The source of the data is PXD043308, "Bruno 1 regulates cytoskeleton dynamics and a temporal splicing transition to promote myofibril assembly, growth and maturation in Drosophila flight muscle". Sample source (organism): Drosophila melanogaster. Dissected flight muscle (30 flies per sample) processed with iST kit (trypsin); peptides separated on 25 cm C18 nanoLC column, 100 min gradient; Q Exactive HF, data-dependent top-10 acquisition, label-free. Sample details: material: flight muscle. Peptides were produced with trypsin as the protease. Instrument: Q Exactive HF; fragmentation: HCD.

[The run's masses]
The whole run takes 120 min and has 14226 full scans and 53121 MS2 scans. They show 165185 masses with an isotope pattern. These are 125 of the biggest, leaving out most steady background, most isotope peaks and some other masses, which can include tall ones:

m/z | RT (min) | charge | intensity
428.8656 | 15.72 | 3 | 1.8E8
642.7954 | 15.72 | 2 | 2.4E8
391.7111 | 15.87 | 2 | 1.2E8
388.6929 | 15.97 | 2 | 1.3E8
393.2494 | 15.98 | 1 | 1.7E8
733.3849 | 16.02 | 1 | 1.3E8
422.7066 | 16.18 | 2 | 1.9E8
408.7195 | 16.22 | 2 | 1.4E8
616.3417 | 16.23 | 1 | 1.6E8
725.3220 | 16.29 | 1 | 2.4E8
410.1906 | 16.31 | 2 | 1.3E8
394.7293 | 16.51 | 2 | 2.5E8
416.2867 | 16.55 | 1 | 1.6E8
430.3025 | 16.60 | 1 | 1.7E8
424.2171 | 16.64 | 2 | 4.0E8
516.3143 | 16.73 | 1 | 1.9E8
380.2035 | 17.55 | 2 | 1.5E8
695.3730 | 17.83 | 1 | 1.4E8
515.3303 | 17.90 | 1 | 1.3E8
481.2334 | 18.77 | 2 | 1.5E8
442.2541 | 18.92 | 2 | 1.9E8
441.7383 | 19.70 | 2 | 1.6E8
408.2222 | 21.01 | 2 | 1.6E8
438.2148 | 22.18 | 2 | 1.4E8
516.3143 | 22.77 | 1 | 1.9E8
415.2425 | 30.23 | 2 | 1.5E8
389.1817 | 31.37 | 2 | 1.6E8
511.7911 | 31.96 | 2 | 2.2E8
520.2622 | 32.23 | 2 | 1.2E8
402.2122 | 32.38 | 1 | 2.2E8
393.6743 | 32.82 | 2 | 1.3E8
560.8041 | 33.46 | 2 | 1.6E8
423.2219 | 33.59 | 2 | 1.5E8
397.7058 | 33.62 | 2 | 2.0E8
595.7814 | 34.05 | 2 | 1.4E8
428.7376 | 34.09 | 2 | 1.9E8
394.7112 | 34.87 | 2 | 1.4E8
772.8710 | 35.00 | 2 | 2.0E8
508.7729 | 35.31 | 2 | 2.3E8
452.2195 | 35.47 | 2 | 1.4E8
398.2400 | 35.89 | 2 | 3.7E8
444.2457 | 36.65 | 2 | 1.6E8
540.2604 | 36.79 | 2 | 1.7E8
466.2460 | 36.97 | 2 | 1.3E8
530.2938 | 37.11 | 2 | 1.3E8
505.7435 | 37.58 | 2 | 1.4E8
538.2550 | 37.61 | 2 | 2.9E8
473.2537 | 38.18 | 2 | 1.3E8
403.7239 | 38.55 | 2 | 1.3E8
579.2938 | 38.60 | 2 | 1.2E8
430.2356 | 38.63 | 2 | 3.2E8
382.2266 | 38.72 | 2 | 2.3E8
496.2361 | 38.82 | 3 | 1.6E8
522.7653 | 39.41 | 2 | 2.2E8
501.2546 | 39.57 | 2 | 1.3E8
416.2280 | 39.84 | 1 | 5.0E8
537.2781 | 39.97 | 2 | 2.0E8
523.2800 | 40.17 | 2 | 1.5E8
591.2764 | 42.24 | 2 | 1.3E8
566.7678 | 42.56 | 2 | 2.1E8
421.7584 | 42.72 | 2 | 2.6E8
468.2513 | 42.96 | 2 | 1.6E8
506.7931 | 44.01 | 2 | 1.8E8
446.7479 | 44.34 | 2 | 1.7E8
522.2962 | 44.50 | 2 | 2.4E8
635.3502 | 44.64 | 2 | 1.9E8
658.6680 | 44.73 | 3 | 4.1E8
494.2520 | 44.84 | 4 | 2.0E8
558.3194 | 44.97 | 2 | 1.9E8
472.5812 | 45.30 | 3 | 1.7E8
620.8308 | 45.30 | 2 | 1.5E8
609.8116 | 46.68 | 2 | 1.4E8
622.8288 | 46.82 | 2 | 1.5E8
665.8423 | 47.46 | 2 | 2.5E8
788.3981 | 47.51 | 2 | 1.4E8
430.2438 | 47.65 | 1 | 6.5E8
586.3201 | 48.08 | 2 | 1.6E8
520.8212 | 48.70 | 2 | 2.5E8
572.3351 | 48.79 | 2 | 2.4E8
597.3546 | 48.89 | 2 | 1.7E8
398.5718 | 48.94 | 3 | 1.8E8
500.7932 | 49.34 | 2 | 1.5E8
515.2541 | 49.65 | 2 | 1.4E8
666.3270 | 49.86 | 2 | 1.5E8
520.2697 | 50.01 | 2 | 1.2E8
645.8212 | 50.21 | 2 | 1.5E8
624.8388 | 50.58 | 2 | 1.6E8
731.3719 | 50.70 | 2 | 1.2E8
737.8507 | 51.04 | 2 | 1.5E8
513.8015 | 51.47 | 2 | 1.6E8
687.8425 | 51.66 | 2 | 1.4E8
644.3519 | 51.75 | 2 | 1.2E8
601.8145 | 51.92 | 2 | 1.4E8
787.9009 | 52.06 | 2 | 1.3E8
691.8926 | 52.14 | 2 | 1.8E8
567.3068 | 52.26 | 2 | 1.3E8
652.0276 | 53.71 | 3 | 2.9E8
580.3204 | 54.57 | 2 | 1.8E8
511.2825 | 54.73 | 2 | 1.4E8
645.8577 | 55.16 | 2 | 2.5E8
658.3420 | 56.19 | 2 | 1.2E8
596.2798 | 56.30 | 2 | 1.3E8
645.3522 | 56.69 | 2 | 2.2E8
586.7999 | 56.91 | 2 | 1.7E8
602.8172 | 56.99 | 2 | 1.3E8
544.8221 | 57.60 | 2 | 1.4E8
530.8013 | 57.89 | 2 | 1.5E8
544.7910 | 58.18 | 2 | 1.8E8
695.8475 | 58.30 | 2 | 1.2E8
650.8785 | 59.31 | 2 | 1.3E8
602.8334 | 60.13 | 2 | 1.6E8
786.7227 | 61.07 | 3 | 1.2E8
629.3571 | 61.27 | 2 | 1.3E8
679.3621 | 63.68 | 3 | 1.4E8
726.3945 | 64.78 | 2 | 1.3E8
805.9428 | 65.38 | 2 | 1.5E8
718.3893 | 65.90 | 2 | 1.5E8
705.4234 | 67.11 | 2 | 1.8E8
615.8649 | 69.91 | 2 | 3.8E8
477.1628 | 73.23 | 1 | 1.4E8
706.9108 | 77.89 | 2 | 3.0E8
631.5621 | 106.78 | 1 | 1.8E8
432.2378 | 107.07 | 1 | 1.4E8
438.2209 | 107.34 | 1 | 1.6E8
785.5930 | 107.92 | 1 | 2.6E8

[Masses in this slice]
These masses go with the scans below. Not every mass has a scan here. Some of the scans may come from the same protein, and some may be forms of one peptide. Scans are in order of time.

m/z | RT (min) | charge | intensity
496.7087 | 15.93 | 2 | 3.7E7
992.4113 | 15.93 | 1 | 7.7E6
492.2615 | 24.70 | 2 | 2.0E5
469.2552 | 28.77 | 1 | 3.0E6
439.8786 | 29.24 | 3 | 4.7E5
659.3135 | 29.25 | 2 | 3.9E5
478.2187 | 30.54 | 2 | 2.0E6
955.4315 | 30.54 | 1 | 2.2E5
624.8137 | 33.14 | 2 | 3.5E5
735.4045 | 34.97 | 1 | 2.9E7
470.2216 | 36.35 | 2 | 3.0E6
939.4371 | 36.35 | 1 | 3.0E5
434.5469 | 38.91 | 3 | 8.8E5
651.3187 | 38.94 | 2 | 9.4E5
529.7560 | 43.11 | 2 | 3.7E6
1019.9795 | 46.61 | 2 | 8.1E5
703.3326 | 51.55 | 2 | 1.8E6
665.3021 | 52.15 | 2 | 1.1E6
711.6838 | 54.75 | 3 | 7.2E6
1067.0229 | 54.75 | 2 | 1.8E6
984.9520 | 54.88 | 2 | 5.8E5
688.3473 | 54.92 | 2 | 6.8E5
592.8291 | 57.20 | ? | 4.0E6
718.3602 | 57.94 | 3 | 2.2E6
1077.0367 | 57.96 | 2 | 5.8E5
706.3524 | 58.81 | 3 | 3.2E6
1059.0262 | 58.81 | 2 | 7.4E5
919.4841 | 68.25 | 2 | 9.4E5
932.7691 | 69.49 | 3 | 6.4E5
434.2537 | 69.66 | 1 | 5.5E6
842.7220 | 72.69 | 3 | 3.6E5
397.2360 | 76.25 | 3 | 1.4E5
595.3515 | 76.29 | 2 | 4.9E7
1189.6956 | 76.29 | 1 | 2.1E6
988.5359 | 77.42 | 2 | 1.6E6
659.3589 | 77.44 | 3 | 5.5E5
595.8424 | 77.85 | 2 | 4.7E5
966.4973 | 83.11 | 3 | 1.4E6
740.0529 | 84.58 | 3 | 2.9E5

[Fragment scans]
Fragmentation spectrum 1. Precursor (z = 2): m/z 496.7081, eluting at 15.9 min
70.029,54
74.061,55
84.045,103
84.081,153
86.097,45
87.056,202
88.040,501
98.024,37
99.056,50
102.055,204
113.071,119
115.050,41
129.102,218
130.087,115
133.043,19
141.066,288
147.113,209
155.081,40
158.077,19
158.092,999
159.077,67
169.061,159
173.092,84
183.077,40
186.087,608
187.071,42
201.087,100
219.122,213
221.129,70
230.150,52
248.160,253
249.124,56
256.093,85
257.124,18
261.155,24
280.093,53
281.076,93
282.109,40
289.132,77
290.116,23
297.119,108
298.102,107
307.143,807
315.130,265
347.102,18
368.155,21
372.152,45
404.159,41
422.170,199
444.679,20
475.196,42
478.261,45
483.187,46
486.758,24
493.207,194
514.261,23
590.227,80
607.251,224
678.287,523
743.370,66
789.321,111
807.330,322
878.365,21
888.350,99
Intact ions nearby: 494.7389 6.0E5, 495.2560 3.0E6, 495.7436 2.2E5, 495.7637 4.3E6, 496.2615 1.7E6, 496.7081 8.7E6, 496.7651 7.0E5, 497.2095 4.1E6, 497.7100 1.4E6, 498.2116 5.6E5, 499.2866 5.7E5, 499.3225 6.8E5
Best match: NAEANADC(cam)K
Assignment confidence: 99%
Protein: Large ribosomal subunit protein uL22 (RpL17, Q9W3W8)
Explained peaks: [(147.113, "y1"), (307.143, "y2"), (422.170, "y3"), (493.207, "y4"), (607.251, "y5"), (678.287, "y6"), (807.330, "y7"), (878.365, "y8"), (186.087, "b2"), (315.130, "b3"), (129.102, "y1-H2O"), (130.087, "y1-NH3"), (289.132, "y2-H2O"), (290.116, "y2-NH3"), (404.159, "y3-H2O"), (475.196, "y4-H2O"), (590.227, "y5-NH3"), (789.321, "y7-H2O"), (169.061, "b2-NH3"), (297.119, "b3-H2O"), (298.102, "b3-NH3"), (368.155, "b4-H2O"), (483.187, "b5-NH3"), (87.056, "a1"), (158.092, "a2"), (159.077, "int(AD-CO)"), (173.092, "int(AE-CO)"), (183.077, "int(AE-H2O)"), (187.071, "int(AD)"), (201.087, "int(AE)"), (257.124, "int(ANA)"), (347.102, "int(ADC(cam))"), (372.152, "int(ANAD)"), (84.045, "immonium E-H2O"), (84.081, "immonium K-NH3"), (88.040, "immonium D"), (102.055, "immonium E"), (133.043, "immonium C(cam)")]

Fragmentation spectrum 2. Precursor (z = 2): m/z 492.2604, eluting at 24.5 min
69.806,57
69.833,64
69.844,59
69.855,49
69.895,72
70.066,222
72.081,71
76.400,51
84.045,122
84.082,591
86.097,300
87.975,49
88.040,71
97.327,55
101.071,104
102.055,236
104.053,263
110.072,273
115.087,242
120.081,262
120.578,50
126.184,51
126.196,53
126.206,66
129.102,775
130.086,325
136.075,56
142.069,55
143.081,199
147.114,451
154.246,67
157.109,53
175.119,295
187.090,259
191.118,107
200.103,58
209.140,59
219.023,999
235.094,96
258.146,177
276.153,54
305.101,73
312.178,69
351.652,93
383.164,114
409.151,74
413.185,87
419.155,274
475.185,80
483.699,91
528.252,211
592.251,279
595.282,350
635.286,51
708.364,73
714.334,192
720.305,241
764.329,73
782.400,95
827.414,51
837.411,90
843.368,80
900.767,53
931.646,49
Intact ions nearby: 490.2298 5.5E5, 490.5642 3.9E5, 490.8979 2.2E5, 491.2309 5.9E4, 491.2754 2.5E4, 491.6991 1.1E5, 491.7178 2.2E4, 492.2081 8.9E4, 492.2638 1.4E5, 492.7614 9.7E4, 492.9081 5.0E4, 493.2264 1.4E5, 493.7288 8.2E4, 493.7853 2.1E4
Best match: RPPEDLEK
Assignment confidence: 95%
Protein: Protein hu-li tai shao (hts, Q02645)
Explained peaks: [(147.114, "y1"), (276.153, "y2"), (827.414, "y7"), (595.282, "b5"), (708.364, "b6"), (837.411, "b7"), (129.102, "y1-H2O"), (130.086, "y1-NH3"), (258.146, "y2-H2O"), (70.066, "immonium P"), (84.045, "immonium E-H2O"), (84.082, "immonium K-NH3"), (86.097, "immonium L/I"), (88.040, "immonium D"), (102.055, "immonium E")]

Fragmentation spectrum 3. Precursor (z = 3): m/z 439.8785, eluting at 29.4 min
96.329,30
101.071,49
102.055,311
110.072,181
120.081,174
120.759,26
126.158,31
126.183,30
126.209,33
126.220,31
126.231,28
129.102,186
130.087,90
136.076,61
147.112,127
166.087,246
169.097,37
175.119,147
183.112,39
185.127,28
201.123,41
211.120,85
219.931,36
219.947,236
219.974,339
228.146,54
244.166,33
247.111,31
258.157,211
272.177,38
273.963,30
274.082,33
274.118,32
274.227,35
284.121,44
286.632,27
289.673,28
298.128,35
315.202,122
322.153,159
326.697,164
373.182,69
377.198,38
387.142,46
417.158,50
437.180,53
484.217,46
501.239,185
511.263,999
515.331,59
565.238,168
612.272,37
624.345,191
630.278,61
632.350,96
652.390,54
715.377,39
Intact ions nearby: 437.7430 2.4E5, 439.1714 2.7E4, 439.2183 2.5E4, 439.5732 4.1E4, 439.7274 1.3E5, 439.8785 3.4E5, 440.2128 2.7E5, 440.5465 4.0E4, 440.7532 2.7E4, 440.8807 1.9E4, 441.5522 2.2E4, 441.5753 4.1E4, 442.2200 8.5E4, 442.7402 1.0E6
Best match: ARPADIEQDM(ox)R
Assignment confidence: 99%
Protein: Protein hu-li tai shao (hts, Q02645)
Explained peaks: [(175.119, "y1"), (322.153, "y2"), (437.180, "y3"), (565.238, "y4"), (228.146, "b2"), (511.263, "b5"), (624.345, "b6"), (377.198, "b7++"), (258.157, "y2-CH4SO"), (373.182, "y3-CH4SO"), (501.239, "y4-CH4SO"), (274.118, "y4-H2O++"), (211.120, "b2-NH3"), (284.121, "int(PAD)"), (101.071, "immonium Q"), (102.055, "immonium E")]

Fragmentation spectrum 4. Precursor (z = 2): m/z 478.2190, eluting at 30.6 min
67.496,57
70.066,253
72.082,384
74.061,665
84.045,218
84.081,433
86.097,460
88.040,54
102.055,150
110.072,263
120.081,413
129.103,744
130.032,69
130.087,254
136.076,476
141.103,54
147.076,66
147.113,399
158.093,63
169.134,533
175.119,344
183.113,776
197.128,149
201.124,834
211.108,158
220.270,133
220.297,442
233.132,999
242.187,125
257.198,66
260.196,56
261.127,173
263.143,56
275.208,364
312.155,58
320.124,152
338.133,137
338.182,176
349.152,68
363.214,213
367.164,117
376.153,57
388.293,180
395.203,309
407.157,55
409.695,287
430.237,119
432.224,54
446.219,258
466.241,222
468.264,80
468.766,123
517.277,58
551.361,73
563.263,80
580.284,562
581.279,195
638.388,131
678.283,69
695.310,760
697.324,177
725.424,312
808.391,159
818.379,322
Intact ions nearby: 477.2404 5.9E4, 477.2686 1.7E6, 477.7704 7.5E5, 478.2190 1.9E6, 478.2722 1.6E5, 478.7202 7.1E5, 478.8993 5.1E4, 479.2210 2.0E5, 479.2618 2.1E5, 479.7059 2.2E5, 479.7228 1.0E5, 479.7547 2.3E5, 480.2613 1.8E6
Best match: M(ox)LDNAGYR
Assignment confidence: 99%
Protein: Protein hu-li tai shao (hts, Q02645)
Explained peaks: [(175.119, "y1"), (338.182, "y2"), (395.203, "y3"), (466.241, "y4"), (580.284, "y5"), (695.310, "y6"), (808.391, "y7"), (261.127, "b2"), (376.153, "b3"), (158.093, "y1-NH3"), (563.263, "y5-NH3"), (678.283, "y6-NH3"), (197.128, "b2-CH4SO"), (312.155, "b3-CH4SO"), (233.132, "a2"), (446.219, "precursor-CH4SO++"), (86.097, "immonium L/I"), (88.040, "immonium D"), (136.076, "immonium Y")]

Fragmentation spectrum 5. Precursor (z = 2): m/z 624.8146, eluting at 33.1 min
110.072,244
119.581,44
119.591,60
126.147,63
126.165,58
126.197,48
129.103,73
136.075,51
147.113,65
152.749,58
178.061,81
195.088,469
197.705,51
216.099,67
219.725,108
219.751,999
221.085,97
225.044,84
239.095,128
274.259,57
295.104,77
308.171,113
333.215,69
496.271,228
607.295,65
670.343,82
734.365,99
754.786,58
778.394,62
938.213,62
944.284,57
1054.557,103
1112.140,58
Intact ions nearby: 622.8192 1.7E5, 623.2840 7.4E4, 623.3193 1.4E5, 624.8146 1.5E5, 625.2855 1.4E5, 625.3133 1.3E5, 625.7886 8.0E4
Best match: GHLYGTSAESVK
Assignment confidence: 90%
Protein: Menage a trois, isoform A (metro, A1Z8G0)
Explained peaks: [(147.113, "y1"), (333.215, "y3"), (778.394, "y8"), (195.088, "b2"), (308.171, "b3"), (129.103, "y1-H2O"), (110.072, "immonium H"), (136.075, "immonium Y")]

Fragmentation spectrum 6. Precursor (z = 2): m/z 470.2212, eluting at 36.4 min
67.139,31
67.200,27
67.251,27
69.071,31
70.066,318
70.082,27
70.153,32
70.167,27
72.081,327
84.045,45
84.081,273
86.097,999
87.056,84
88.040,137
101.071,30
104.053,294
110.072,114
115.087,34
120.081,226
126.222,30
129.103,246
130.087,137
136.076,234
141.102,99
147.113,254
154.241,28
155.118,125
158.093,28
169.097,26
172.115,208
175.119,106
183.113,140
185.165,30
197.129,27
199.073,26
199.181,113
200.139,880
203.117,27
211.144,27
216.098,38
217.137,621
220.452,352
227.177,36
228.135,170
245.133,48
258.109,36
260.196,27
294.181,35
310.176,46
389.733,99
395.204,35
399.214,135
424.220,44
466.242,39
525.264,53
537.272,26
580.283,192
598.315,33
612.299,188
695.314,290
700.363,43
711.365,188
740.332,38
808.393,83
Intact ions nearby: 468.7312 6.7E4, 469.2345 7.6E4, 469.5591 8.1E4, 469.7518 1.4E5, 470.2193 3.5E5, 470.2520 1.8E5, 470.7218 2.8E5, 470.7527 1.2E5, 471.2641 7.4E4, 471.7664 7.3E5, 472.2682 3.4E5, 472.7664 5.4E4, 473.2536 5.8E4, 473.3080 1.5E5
Against scan 4, this peptide measures about 16.00 Da lighter. Shared peaks include scan 4's y1, y3, y4, y5, y6 and y7. Moved by the same mass: that scan's b2 to 245.133.
Best match: MLDNAGYR
Assignment confidence: 99%
Protein: Protein hu-li tai shao (hts, Q02645)
Explained peaks: [(175.119, "y1"), (395.204, "y3"), (466.242, "y4"), (580.283, "y5"), (695.314, "y6"), (808.393, "y7"), (245.133, "b2"), (158.093, "y1-NH3"), (217.137, "a2"), (86.097, "immonium L/I"), (87.056, "immonium N"), (88.040, "immonium D"), (104.053, "immonium M"), (136.076, "immonium Y")]
Apparently also in the isolation window: NIVSTNYK (2+), giving y1 147.113, b2 228.135, y2 310.176, y3 424.220, y4 525.264, y5 612.299, y6 711.365

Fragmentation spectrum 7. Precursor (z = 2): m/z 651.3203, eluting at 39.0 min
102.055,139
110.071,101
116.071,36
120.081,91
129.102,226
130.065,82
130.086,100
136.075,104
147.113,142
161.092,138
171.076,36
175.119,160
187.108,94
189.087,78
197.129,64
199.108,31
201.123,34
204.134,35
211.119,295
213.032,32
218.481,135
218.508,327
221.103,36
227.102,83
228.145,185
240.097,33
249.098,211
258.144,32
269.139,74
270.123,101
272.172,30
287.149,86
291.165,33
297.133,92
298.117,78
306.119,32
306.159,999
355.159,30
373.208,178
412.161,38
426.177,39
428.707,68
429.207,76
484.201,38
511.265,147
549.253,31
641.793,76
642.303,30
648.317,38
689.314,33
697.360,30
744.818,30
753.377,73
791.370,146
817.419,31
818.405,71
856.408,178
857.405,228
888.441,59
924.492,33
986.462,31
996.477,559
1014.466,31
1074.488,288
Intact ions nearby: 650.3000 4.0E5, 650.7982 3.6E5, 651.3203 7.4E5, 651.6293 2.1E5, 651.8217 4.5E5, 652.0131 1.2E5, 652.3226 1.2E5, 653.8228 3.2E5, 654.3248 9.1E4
Relative to scan 3, this peptide measures about 15.99 Da lighter. The peaks in common include that scan's b2, b5 and y1. Moved by the same mass: scan 3's y2 to 306.159.
Best match: ARPADIEQDMR
Assignment confidence: 99%
Protein: Protein hu-li tai shao (hts, Q02645)
Explained peaks: [(175.119, "y1"), (306.159, "y2"), (791.370, "y6"), (1074.488, "y9"), (228.145, "b2"), (511.265, "b5"), (996.477, "b9"), (211.119, "b2-NH3"), (102.055, "immonium E")]

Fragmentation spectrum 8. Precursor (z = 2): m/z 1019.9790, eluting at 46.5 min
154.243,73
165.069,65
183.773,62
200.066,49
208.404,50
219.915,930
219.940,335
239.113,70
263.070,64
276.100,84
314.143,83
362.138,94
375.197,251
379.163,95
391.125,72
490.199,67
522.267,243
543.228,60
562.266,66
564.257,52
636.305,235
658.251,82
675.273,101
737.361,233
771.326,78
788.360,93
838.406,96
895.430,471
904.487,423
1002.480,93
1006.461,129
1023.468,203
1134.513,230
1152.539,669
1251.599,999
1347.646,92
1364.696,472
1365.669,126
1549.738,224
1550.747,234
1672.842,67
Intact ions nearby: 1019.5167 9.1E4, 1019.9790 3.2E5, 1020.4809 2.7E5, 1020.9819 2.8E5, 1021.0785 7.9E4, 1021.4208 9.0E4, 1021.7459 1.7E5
Best match: VDM(ox)QGQIVEQGTTNFGGNK
Assignment confidence: 99%
Protein: Protein hu-li tai shao (hts, Q02645)
Explained peaks: [(375.197, "y4"), (522.267, "y5"), (636.305, "y6"), (737.361, "y7"), (838.406, "y8"), (895.430, "y9"), (1023.468, "y10"), (1152.539, "y11"), (1251.599, "y12"), (1364.696, "y13"), (1549.738, "y15"), (362.138, "b3"), (490.199, "b4"), (675.273, "b6"), (788.360, "b7"), (1006.461, "y10-NH3"), (1134.513, "y11-H2O"), (1347.646, "y13-NH3"), (658.251, "b6-NH3"), (771.326, "b7-NH3"), (263.070, "int(DM(ox))"), (276.100, "int(M(ox)Q)"), (391.125, "int(DM(ox)Q)"), (1550.747, "y15 isotope")]

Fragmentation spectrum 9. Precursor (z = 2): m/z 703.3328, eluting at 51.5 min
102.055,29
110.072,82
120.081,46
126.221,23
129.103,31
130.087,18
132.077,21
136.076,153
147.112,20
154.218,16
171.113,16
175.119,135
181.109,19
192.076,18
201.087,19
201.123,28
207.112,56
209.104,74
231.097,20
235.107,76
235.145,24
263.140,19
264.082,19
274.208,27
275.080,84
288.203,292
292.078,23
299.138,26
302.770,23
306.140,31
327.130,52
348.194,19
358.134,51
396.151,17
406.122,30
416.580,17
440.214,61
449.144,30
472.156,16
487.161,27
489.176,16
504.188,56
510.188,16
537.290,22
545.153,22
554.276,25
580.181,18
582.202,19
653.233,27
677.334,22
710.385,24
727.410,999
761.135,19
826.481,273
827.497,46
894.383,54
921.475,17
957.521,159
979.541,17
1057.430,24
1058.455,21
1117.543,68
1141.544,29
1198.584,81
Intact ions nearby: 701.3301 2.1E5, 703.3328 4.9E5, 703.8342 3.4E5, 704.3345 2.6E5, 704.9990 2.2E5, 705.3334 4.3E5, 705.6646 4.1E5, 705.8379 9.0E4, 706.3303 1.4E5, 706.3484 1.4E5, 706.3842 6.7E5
Best match: SSNC(cam)MVPINDIR
Assignment confidence: 99%
Protein: Protein hu-li tai shao (hts, Q02645)
Explained peaks: [(175.119, "y1"), (288.203, "y2"), (727.410, "y6"), (826.481, "y7"), (957.521, "y8"), (1117.543, "y9"), (449.144, "b4"), (580.181, "b5"), (710.385, "y6-NH3"), (264.082, "int(C(cam)M-CO)"), (275.080, "int(NC(cam))"), (292.078, "int(C(cam)M)"), (406.122, "int(NC(cam)M)"), (440.214, "int(PIND)")]

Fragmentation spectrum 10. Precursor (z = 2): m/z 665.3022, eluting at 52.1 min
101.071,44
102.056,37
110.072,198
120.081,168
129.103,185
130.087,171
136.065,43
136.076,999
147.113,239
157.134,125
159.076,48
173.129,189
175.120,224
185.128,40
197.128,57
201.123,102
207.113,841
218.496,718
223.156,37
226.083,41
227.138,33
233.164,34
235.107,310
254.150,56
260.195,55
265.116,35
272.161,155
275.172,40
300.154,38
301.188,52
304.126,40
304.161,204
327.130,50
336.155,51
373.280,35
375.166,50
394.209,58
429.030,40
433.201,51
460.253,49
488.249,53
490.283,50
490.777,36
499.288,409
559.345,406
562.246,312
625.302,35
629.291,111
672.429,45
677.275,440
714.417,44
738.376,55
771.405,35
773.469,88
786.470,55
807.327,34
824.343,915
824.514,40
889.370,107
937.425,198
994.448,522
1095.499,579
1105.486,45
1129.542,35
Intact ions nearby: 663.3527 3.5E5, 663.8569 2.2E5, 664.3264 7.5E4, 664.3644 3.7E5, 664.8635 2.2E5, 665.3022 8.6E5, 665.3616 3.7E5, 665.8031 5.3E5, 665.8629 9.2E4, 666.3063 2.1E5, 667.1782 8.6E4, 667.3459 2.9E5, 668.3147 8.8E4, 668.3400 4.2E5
Best match: AYTGLFDEEER
Assignment confidence: 99%
Protein: Protein hu-li tai shao (hts, Q02645)
Explained peaks: [(175.120, "y1"), (304.161, "y2"), (433.201, "y3"), (562.246, "y4"), (677.275, "y5"), (824.343, "y6"), (937.425, "y7"), (994.448, "y8"), (1095.499, "y9"), (235.107, "b2"), (336.155, "b3"), (375.166, "b4-H2O"), (488.249, "b5-H2O"), (207.113, "a2"), (159.076, "int(TG)"), (254.150, "int(TGL-H2O)"), (265.116, "int(YT)"), (272.161, "int(TGL)"), (102.056, "immonium E"), (120.081, "immonium F"), (136.076, "immonium Y")]

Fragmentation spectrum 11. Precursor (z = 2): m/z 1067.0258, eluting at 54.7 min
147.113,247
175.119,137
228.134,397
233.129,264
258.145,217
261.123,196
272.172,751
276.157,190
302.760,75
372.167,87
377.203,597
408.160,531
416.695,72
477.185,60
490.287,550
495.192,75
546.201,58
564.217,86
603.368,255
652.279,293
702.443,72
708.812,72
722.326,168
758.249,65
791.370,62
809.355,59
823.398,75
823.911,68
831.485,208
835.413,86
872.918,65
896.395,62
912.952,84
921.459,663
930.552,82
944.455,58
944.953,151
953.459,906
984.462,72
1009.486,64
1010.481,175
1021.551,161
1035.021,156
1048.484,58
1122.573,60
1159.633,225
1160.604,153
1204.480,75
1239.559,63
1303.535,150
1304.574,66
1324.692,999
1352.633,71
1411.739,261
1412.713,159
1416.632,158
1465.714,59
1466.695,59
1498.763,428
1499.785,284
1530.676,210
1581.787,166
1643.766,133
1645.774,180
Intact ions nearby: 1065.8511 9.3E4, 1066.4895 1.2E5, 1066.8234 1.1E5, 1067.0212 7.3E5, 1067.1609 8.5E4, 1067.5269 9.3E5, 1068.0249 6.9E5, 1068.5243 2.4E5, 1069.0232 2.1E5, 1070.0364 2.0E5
Best match: INPYM(ox)SSPC(cam)HVEVILTEK
Assignment confidence: 99%
Protein: Large ribosomal subunit protein uL22 (RpL17, Q9W3W8)
Explained peaks: [(147.113, "y1"), (276.157, "y2"), (377.203, "y3"), (490.287, "y4"), (603.368, "y5"), (702.443, "y6"), (831.485, "y7"), (930.552, "y8"), (1324.692, "y11"), (1411.739, "y12"), (1498.763, "y13"), (1645.774, "y14"), (823.398, "y14++"), (953.459, "y16++"), (1010.481, "y17++"), (228.134, "b2"), (722.326, "b6"), (809.355, "b7"), (1530.676, "b13"), (1643.766, "b14"), (258.145, "y2-H2O"), (921.459, "y16-CH4SO++"), (944.455, "y16-H2O++"), (944.953, "y16-NH3++"), (1035.021, "precursor-CH4SO++"), (233.129, "int(PY-CO)"), (261.123, "int(PY)"), (408.160, "int(PYM(ox))"), (495.192, "int(PYM(ox)S)")]

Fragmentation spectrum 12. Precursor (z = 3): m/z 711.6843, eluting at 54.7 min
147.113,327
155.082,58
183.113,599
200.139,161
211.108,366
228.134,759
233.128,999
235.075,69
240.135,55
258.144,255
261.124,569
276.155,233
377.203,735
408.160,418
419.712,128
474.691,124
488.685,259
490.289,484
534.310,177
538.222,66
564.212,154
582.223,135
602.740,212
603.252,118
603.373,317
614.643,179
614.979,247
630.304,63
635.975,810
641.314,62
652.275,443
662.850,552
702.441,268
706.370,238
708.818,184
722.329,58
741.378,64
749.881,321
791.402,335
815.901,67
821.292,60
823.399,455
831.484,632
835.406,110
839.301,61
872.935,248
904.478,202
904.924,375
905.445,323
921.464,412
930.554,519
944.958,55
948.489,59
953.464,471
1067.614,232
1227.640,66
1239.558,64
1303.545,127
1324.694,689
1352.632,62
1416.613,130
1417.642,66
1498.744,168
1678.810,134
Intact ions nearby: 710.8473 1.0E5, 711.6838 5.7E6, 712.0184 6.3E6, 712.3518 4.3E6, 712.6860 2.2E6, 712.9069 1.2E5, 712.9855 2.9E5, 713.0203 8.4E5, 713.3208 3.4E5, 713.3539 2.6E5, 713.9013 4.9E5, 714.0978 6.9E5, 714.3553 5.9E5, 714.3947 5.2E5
The same neutral mass as scan 11, in a different charge state and at about the same time. Recurring here: scan 11's y5, y6, y7, y8, y11, y13, y14++ and y16++.
Best match: INPYM(ox)SSPC(cam)HVEVILTEK
Assignment confidence: 99%
Protein: Large ribosomal subunit protein uL22 (RpL17, Q9W3W8)
Explained peaks: [(147.113, "y1"), (276.155, "y2"), (377.203, "y3"), (490.289, "y4"), (603.373, "y5"), (702.441, "y6"), (831.484, "y7"), (930.554, "y8"), (1067.614, "y9"), (534.310, "y9++"), (1227.640, "y10"), (1324.694, "y11"), (662.850, "y11++"), (706.370, "y12++"), (1498.744, "y13"), (749.881, "y13++"), (823.399, "y14++"), (904.924, "y15++"), (953.464, "y16++"), (635.975, "y16+++"), (228.134, "b2"), (722.329, "b6"), (258.144, "y2-H2O"), (741.378, "y13-NH3++"), (791.402, "y14-CH4SO++"), (872.935, "y15-CH4SO++"), (921.464, "y16-CH4SO++"), (944.958, "y16-NH3++"), (211.108, "b2-NH3"), (200.139, "a2"), (233.128, "int(PY-CO)"), (235.075, "int(M(ox)S)"), (261.124, "int(PY)"), (408.160, "int(PYM(ox))"), (582.223, "int(PYM(ox)SS)")]

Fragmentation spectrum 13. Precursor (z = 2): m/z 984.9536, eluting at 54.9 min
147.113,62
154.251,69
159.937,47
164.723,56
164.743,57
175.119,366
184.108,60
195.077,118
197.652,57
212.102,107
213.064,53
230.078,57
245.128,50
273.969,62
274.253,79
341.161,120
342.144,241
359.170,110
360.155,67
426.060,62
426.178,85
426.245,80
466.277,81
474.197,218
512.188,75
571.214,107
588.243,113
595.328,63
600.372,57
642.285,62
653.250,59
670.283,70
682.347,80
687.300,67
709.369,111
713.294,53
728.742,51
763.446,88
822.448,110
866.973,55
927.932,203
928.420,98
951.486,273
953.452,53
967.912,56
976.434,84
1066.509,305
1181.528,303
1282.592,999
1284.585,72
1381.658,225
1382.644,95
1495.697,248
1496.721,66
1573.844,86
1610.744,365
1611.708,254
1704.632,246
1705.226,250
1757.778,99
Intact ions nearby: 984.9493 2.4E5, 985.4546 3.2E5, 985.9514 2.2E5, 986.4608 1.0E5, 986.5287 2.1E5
Best match: NPFDNVTDDELNEYKR
Assignment confidence: 99%
Protein: Protein hu-li tai shao (hts, Q02645)
Explained peaks: [(175.119, "y1"), (466.277, "y3"), (595.328, "y4"), (709.369, "y5"), (822.448, "y6"), (951.486, "y7"), (1066.509, "y8"), (1181.528, "y9"), (1282.592, "y10"), (1381.658, "y11"), (1495.697, "y12"), (1610.744, "y13"), (1757.778, "y14"), (927.932, "y15++"), (212.102, "b2"), (359.170, "b3"), (474.197, "b4"), (588.243, "b5"), (687.300, "b6"), (195.077, "b2-NH3"), (341.161, "b3-H2O"), (342.144, "b3-NH3"), (571.214, "b5-NH3"), (670.283, "b6-NH3"), (184.108, "a2"), (976.434, "precursor-NH3++"), (230.078, "int(DN)"), (245.128, "int(PF)"), (360.155, "int(PFD)")]

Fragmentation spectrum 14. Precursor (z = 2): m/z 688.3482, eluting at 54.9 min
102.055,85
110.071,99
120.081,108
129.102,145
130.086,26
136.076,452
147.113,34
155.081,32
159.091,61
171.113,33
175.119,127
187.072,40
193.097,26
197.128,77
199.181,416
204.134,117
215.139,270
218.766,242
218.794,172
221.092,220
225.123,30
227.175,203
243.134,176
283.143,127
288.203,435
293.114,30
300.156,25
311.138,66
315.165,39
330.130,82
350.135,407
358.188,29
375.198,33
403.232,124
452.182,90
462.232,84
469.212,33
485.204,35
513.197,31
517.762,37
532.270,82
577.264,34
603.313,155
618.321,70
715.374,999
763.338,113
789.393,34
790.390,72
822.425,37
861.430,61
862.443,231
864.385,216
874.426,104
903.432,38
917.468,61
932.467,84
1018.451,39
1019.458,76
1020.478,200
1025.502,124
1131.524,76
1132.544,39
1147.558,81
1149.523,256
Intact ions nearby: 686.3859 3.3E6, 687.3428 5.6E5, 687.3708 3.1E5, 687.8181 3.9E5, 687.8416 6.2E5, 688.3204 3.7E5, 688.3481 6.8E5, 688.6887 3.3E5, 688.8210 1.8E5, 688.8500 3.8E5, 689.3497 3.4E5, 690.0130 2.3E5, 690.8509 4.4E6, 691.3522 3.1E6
Best match: ILEGVTWDEASR
Assignment confidence: 99%
Protein: Protein hu-li tai shao (hts, Q02645)
Explained peaks: [(175.119, "y1"), (462.232, "y4"), (577.264, "y5"), (763.338, "y6"), (864.385, "y7"), (1020.478, "y9"), (1149.523, "y10"), (227.175, "b2"), (1131.524, "y10-H2O"), (1025.502, "b9-H2O"), (199.181, "a2"), (300.156, "int(LEG)"), (102.055, "immonium E"), (159.091, "immonium W")]

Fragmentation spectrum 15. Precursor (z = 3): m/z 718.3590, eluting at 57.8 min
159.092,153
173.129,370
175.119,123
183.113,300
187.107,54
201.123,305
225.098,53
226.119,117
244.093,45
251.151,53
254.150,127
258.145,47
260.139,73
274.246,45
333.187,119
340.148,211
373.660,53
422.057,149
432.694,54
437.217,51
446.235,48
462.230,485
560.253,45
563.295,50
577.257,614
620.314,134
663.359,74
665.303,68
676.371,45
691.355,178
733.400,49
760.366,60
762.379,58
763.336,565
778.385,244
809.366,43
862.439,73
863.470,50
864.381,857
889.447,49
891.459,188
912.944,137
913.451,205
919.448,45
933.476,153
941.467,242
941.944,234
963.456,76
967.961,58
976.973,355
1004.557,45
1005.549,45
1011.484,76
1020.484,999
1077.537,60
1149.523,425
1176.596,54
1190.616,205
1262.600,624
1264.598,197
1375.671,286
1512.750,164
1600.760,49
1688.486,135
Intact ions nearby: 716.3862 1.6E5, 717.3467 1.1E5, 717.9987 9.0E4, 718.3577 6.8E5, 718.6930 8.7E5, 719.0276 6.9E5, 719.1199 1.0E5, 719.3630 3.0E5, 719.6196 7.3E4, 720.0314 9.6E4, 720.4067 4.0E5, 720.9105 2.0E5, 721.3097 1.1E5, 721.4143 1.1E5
Relative to scan 14, the neutral mass is about 777.37 Da heavier. Shared peaks include scan 14's y1, y4, y5, y6, y7, y9 and y10. Shifted by that mass: that scan's b2 to 1004.557 (b10 here).
Best match: ISAGPQSHILEGVTWDEASR
Assignment confidence: 99%
Protein: Protein hu-li tai shao (hts, Q02645)
Explained peaks: [(175.119, "y1"), (333.187, "y3"), (462.230, "y4"), (577.257, "y5"), (763.336, "y6"), (864.381, "y7"), (432.694, "y7++"), (963.456, "y8"), (1020.484, "y9"), (1149.523, "y10"), (1262.600, "y11"), (1375.671, "y12"), (1512.750, "y13"), (912.944, "y16++"), (941.467, "y17++"), (976.973, "y18++"), (201.123, "b2"), (778.385, "b8"), (891.459, "b9"), (446.235, "b9++"), (1004.557, "b10"), (1190.616, "b12"), (373.660, "y6-NH3++"), (967.961, "y18-H2O++"), (1011.484, "y19-H2O++"), (183.113, "b2-H2O"), (254.150, "b3-H2O"), (760.366, "b8-H2O"), (173.129, "a2"), (863.470, "a9"), (225.098, "int(SH)"), (226.119, "int(PQ)"), (251.151, "int(HI)"), (258.145, "int(GVT)"), (563.295, "int(PQSHI)"), (159.092, "immonium W"), (913.451, "y16++ isotope")]

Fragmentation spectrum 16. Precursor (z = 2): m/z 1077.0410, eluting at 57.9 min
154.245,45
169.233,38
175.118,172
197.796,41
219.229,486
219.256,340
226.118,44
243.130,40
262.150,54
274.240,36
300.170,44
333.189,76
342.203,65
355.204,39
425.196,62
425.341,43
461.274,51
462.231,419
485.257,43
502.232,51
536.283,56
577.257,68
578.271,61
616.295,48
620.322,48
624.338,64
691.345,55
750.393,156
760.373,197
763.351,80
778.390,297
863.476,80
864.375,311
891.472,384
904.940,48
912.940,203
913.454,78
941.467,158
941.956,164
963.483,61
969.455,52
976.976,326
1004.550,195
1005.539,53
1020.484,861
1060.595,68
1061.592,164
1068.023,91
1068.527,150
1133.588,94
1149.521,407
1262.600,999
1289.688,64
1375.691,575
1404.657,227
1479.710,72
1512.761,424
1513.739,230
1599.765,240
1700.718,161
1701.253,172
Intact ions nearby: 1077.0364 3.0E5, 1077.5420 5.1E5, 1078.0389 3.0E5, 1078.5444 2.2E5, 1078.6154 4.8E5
Same neutral mass as scan 15, at another charge and at about the same time. The peaks in common include that scan's y9, y10, y11, y12, y13, y16++, y17++ and y18++.
Best match: ISAGPQSHILEGVTWDEASR
Assignment confidence: 99%
Protein: Protein hu-li tai shao (hts, Q02645)
Explained peaks: [(175.118, "y1"), (262.150, "y2"), (333.189, "y3"), (462.231, "y4"), (577.257, "y5"), (763.351, "y6"), (864.375, "y7"), (1020.484, "y9"), (1149.521, "y10"), (1262.600, "y11"), (1375.691, "y12"), (1512.761, "y13"), (1599.765, "y14"), (912.940, "y16++"), (941.467, "y17++"), (976.976, "y18++"), (778.390, "b8"), (891.472, "b9"), (1004.550, "b10"), (1133.588, "b11"), (1289.688, "b13"), (536.283, "b6-H2O"), (760.373, "b8-H2O"), (750.393, "a8"), (863.476, "a9"), (1068.023, "precursor-H2O++"), (1068.527, "precursor-NH3++"), (226.118, "int(PQ)"), (502.232, "int(VTWD)")]

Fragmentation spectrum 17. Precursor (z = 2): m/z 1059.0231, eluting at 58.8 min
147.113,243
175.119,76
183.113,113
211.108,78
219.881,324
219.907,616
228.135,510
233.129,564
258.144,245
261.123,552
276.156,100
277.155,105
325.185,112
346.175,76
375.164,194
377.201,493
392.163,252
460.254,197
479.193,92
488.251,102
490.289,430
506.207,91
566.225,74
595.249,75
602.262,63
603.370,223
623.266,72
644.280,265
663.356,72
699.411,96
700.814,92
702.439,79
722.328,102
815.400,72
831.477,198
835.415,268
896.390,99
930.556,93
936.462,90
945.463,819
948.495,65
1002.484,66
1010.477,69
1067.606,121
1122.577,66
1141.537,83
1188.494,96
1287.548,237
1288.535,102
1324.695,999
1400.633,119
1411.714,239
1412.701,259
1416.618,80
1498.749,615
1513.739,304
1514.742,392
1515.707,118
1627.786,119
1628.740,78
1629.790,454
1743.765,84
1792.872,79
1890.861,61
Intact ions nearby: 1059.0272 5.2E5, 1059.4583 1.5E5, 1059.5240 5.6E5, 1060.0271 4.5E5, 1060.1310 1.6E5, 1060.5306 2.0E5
Relative to scan 12, the neutral mass is about 16.00 Da lighter. Recurring here: that scan's y4, y5, y6, y7, y8, y9, y11 and y13. Moved by the same mass, divided by the ion's charge: that scan's y14++ to 815.400, y16++ to 945.463.
Best match: INPYMSSPC(cam)HVEVILTEK
Assignment confidence: 99%
Protein: Large ribosomal subunit protein uL22 (RpL17, Q9W3W8)
Explained peaks: [(147.113, "y1"), (276.156, "y2"), (377.201, "y3"), (490.289, "y4"), (603.370, "y5"), (702.439, "y6"), (831.477, "y7"), (930.556, "y8"), (1067.606, "y9"), (1324.695, "y11"), (1411.714, "y12"), (1498.749, "y13"), (1629.790, "y14"), (815.400, "y14++"), (1792.872, "y15"), (945.463, "y16++"), (1002.484, "y17++"), (228.135, "b2"), (325.185, "b3"), (488.251, "b4"), (1627.786, "b14"), (258.144, "y2-H2O"), (936.462, "y16-H2O++"), (211.108, "b2-NH3"), (602.262, "b5-NH3"), (460.254, "a4"), (233.129, "int(PY-CO)"), (261.123, "int(PY)"), (375.164, "int(NPY)"), (392.163, "int(PYM)"), (479.193, "int(PYMS)"), (506.207, "int(NPYM)"), (566.225, "int(PYMSS)"), (722.328, "int(PC(cam)HVEV)")]

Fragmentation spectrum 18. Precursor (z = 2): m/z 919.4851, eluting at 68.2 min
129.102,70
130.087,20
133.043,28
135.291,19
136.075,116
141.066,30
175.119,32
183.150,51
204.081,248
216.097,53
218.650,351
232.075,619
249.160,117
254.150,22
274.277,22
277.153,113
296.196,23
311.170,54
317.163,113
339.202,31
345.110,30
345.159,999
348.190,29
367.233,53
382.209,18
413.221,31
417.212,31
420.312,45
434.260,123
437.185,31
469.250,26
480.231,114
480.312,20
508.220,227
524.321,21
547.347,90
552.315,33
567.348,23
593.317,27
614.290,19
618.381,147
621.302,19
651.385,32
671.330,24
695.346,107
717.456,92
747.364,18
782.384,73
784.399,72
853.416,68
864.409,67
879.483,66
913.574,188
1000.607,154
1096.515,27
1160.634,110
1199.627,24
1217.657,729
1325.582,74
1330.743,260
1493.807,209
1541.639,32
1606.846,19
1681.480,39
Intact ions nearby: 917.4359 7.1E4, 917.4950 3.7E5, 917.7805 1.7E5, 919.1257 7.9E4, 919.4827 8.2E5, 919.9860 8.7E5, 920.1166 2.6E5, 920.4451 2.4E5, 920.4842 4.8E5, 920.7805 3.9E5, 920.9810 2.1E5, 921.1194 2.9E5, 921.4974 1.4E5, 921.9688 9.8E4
Best match: C(cam)AIYIGC(cam)SPVVAISSLK
Assignment confidence: 99%
Protein: Protein hu-li tai shao (hts, Q02645)
Explained peaks: [(434.260, "y4"), (547.347, "y5"), (618.381, "y6"), (717.456, "y7"), (913.574, "y9"), (1000.607, "y10"), (1160.634, "y11"), (1217.657, "y12"), (1330.743, "y13"), (1493.807, "y14"), (232.075, "b2"), (345.159, "b3"), (508.220, "b4"), (621.302, "b5"), (129.102, "y1-H2O"), (130.087, "y1-NH3"), (133.043, "a1"), (204.081, "a2"), (317.163, "a3"), (480.231, "a4"), (249.160, "int(IY-CO)"), (277.153, "int(IY)"), (296.196, "int(PVV)"), (348.190, "int(AIY)"), (367.233, "int(PVVA)"), (567.348, "int(PVVAIS)"), (136.075, "immonium Y")]

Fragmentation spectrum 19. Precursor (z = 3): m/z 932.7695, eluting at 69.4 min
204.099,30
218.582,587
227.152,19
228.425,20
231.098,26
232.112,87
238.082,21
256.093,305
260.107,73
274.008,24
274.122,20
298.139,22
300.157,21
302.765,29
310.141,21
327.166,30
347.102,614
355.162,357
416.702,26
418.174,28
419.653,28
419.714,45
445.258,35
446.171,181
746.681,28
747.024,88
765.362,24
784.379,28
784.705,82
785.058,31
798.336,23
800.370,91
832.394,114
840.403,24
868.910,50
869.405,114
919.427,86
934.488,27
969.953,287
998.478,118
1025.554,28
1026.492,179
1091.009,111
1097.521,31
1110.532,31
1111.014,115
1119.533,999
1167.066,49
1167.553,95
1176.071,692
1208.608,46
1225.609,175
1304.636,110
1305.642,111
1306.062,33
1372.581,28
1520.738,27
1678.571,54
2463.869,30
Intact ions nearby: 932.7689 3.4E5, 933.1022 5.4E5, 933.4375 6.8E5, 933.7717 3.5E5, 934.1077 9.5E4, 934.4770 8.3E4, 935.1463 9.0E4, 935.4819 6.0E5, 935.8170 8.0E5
Best match: DAC(cam)VLGEITTHAYTGLFDEEERNR
Assignment confidence: 99%
Protein: Protein hu-li tai shao (hts, Q02645)
Explained peaks: [(445.258, "y3"), (832.394, "y6"), (416.702, "y6++"), (800.370, "y13++"), (868.910, "y14++"), (919.427, "y15++"), (969.953, "y16++"), (1026.492, "y17++"), (1091.009, "y18++"), (1119.533, "y19++"), (1176.071, "y20++"), (1225.609, "y21++"), (1305.642, "y22++"), (347.102, "b3"), (446.171, "b4"), (1110.532, "y19-H2O++"), (1111.014, "y19-NH3++"), (1167.066, "y20-H2O++"), (1167.553, "y20-NH3++"), (840.403, "b8-H2O"), (418.174, "a4"), (232.112, "int(C(cam)V-CO)"), (260.107, "int(C(cam)V)"), (300.157, "int(LGE)")]

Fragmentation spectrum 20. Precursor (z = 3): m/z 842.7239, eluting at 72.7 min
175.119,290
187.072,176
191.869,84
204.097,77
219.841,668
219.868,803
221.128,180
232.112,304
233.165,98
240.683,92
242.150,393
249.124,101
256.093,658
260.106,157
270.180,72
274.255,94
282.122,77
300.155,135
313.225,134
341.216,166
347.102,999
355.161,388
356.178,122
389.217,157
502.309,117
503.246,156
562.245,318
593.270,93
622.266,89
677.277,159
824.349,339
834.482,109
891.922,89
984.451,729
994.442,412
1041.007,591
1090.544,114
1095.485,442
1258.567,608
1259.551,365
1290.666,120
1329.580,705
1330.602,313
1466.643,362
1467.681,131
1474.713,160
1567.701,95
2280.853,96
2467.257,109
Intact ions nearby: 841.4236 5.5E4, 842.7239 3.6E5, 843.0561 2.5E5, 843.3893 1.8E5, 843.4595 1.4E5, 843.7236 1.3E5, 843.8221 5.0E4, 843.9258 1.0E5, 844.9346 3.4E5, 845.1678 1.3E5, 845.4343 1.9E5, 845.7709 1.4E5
Against scan 19, the neutral mass is about 270.14 Da lighter. Recurring here: scan 19's b3. Moved by the same mass, divided by the ion's charge: scan 19's y3 to 175.119 (y1 here), y6 to 562.245 (y4 here), y19++ to 984.451 (y17++ here), y20++ to 1041.007 (y18++ here), y21++ to 1090.544 (y19++ here).
Best match: DAC(cam)VLGEITTHAYTGLFDEEER
Assignment confidence: 99%
Protein: Protein hu-li tai shao (hts, Q02645)
Explained peaks: [(175.119, "y1"), (562.245, "y4"), (677.277, "y5"), (824.349, "y6"), (994.442, "y8"), (1095.485, "y9"), (1258.567, "y10"), (1329.580, "y11"), (1466.643, "y12"), (1567.701, "y13"), (984.451, "y17++"), (1041.007, "y18++"), (1090.544, "y19++"), (187.072, "b2"), (347.102, "b3"), (232.112, "int(C(cam)V-CO)"), (260.106, "int(C(cam)V)"), (270.180, "int(VLG)"), (300.155, "int(LGE)")]

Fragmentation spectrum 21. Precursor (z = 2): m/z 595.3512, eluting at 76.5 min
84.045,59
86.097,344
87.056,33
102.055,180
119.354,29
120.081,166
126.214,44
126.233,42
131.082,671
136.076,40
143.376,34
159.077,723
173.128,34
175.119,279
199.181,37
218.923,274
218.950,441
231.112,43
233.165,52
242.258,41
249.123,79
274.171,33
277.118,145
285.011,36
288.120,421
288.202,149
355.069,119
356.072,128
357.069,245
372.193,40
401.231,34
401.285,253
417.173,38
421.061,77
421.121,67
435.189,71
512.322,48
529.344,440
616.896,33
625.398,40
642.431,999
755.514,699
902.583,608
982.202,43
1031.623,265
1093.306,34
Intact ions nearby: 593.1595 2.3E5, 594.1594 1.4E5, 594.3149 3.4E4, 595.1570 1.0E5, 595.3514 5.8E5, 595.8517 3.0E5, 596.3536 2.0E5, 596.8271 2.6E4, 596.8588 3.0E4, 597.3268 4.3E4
Best match: SAEFLLQLLR
Assignment confidence: 99%
Protein: Large ribosomal subunit protein uL22 (RpL17, Q9W3W8)
Explained peaks: [(175.119, "y1"), (288.202, "y2"), (401.285, "y3"), (529.344, "y4"), (642.431, "y5"), (755.514, "y6"), (902.583, "y7"), (1031.623, "y8"), (159.077, "b2"), (288.120, "b3"), (435.189, "b4"), (512.322, "y4-NH3"), (625.398, "y5-NH3"), (417.173, "b4-H2O"), (131.082, "a2"), (249.123, "int(EF-CO)"), (277.118, "int(EF)"), (84.045, "immonium E-H2O"), (86.097, "immonium L/I"), (102.055, "immonium E"), (120.081, "immonium F")]

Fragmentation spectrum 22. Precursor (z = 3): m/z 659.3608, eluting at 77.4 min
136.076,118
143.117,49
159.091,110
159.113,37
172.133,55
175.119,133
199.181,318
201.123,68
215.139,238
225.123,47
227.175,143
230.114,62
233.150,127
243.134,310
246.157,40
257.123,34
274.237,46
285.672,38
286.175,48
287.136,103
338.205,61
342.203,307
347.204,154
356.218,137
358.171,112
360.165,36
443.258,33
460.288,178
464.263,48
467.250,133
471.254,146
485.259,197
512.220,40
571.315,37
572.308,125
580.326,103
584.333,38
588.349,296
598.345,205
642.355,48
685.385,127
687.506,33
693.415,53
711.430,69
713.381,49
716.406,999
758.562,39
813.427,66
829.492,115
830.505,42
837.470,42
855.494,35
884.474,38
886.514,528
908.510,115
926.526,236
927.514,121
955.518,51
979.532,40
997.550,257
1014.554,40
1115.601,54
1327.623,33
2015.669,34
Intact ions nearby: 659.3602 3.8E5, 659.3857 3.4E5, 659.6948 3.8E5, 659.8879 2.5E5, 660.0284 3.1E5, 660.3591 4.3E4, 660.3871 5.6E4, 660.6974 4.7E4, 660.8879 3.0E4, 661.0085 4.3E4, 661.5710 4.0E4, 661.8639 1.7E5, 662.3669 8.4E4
Best match: LLDLYGWTQGLGAQITAR
Assignment confidence: 99%
Protein: Protein hu-li tai shao (hts, Q02645)
Explained peaks: [(175.119, "y1"), (246.157, "y2"), (347.204, "y3"), (460.288, "y4"), (588.349, "y5"), (716.406, "y7"), (829.492, "y8"), (886.514, "y9"), (227.175, "b2"), (342.203, "b3"), (443.258, "y4-NH3"), (571.315, "y5-NH3"), (285.672, "y5-H2O++"), (642.355, "y6-NH3"), (997.550, "y10-NH3"), (199.181, "a2"), (215.139, "int(IT)"), (230.114, "int(TQ)"), (257.123, "int(GAQ)"), (286.175, "int(ITA)"), (287.136, "int(TQG)"), (136.076, "immonium Y"), (159.091, "immonium W")]

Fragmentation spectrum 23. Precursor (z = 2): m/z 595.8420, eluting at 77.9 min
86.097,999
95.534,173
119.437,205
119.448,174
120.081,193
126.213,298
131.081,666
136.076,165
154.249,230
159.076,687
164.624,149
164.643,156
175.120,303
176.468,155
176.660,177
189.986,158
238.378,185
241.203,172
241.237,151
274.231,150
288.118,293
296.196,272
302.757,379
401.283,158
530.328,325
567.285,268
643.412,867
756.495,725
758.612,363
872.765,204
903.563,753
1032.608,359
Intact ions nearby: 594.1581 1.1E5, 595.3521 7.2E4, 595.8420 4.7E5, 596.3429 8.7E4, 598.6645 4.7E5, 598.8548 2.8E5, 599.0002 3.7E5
Relative to scan 21, the neutral mass is about 0.98 Da heavier. The peaks in common include scan 21's b2, b3, y1 and y3. Moved by the same mass: that scan's y4 to 530.328, y5 to 643.412, y6 to 756.495, y7 to 903.563, y8 to 1032.608.
Best match: SAEFLLQ(deam)LLR
Assignment confidence: 99%
Protein: Large ribosomal subunit protein uL22 (RpL17, Q9W3W8)
Explained peaks: [(175.120, "y1"), (401.283, "y3"), (530.328, "y4"), (643.412, "y5"), (756.495, "y6"), (903.563, "y7"), (1032.608, "y8"), (159.076, "b2"), (288.118, "b3"), (131.081, "a2"), (86.097, "immonium L/I"), (120.081, "immonium F")]

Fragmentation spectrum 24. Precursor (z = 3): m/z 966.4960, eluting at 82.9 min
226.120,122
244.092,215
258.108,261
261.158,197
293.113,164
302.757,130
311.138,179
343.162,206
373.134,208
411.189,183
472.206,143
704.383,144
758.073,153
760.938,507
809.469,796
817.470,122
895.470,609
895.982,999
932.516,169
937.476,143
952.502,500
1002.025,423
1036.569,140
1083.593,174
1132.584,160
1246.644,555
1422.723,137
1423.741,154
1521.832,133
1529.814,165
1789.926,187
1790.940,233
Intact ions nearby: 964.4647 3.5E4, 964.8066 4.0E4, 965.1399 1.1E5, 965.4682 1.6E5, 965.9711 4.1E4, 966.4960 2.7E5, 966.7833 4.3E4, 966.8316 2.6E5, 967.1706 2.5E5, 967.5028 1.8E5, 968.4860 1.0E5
Best match: VDQEYFLVNPYGLLYHEITASALNK
Assignment confidence: 90%
Protein: Protein hu-li tai shao (hts, Q02645)
Explained peaks: [(261.158, "y2"), (704.383, "y7"), (817.470, "y8"), (1083.593, "y10"), (1246.644, "y11"), (1529.814, "y14"), (1789.926, "y16"), (895.470, "y16++"), (952.502, "y17++"), (1002.025, "y18++"), (343.162, "b3"), (472.206, "b4"), (373.134, "int(DQE)"), (1790.940, "y16 isotope")]

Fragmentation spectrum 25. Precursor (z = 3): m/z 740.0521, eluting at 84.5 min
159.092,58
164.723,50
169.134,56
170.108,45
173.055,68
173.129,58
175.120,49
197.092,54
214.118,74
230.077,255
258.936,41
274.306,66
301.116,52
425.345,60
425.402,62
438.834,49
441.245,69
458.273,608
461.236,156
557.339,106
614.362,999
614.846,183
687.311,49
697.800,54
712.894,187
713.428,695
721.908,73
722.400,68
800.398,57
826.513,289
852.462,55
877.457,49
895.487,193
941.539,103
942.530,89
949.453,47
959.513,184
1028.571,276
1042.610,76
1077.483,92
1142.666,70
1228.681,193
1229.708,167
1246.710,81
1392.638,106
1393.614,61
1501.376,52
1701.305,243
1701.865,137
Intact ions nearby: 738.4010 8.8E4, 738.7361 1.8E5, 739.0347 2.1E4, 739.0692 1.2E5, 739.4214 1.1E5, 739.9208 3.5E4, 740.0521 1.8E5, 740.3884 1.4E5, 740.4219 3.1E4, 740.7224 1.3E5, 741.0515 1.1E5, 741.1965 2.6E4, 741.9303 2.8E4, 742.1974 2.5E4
Best match: no confident match

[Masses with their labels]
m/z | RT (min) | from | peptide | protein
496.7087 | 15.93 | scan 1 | NAEANADC(cam)K | RpL17
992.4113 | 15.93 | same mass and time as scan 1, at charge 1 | NAEANADC(cam)K | RpL17
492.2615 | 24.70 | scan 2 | RPPEDLEK | hts
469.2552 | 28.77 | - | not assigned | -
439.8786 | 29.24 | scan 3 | ARPADIEQDM(ox)R | hts
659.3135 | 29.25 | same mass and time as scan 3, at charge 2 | ARPADIEQDM(ox)R | hts
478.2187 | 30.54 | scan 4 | M(ox)LDNAGYR | hts
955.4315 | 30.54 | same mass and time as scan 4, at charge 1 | M(ox)LDNAGYR | hts
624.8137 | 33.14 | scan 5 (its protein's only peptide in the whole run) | GHLYGTSAESVK | metro (rests on one peptide)
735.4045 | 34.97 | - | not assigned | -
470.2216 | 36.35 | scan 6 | MLDNAGYR | hts
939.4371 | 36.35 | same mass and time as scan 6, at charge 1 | MLDNAGYR | hts
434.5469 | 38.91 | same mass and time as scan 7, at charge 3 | ARPADIEQDMR | hts
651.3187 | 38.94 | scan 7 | ARPADIEQDMR | hts
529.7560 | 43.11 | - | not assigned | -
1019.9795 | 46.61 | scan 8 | VDM(ox)QGQIVEQGTTNFGGNK | hts
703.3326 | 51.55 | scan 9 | SSNC(cam)MVPINDIR | hts
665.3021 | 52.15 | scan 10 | AYTGLFDEEER | hts
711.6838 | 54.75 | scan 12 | INPYM(ox)SSPC(cam)HVEVILTEK | RpL17
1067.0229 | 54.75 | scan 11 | INPYM(ox)SSPC(cam)HVEVILTEK | RpL17
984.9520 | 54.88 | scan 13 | NPFDNVTDDELNEYKR | hts
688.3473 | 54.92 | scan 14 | ILEGVTWDEASR | hts
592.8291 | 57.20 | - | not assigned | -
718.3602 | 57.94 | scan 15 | ISAGPQSHILEGVTWDEASR | hts
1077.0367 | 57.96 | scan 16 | ISAGPQSHILEGVTWDEASR | hts
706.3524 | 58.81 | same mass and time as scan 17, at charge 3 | INPYMSSPC(cam)HVEVILTEK | RpL17
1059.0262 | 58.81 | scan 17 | INPYMSSPC(cam)HVEVILTEK | RpL17
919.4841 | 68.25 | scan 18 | C(cam)AIYIGC(cam)SPVVAISSLK | hts
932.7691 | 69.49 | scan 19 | DAC(cam)VLGEITTHAYTGLFDEEERNR | hts
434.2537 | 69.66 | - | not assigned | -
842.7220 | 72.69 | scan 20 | DAC(cam)VLGEITTHAYTGLFDEEER | hts
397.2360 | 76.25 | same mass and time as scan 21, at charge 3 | SAEFLLQLLR | RpL17
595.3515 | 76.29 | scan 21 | SAEFLLQLLR | RpL17
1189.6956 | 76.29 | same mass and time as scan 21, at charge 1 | SAEFLLQLLR | RpL17
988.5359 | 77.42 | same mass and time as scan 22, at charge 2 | LLDLYGWTQGLGAQITAR | hts
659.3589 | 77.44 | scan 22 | LLDLYGWTQGLGAQITAR | hts
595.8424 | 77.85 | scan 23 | SAEFLLQ(deam)LLR | RpL17
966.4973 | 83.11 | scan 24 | VDQEYFLVNPYGLLYHEITASALNK | hts
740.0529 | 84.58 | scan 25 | not assigned | -

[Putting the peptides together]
- Scans 1, 11, 12, 17, 21 and 23: 3 peptides of Large ribosomal subunit protein uL22 (RpL17, Q9W3W8). These scans cover residues 87-105 and 136-153 of its 186 residues.
- Scans 2, 3, 4, 6, 7, 8, 9, 10, 13, 14, 15, 16, 18, 19, 20, 22 and 24: 14 peptides of Protein hu-li tai shao (hts, Q02645). These scans cover residues 25-35, 94-105, 129-146, 149-192, 210-226, 235-258, 329-336, 381-388, 519-538 and 580-595 of its 1156 residues.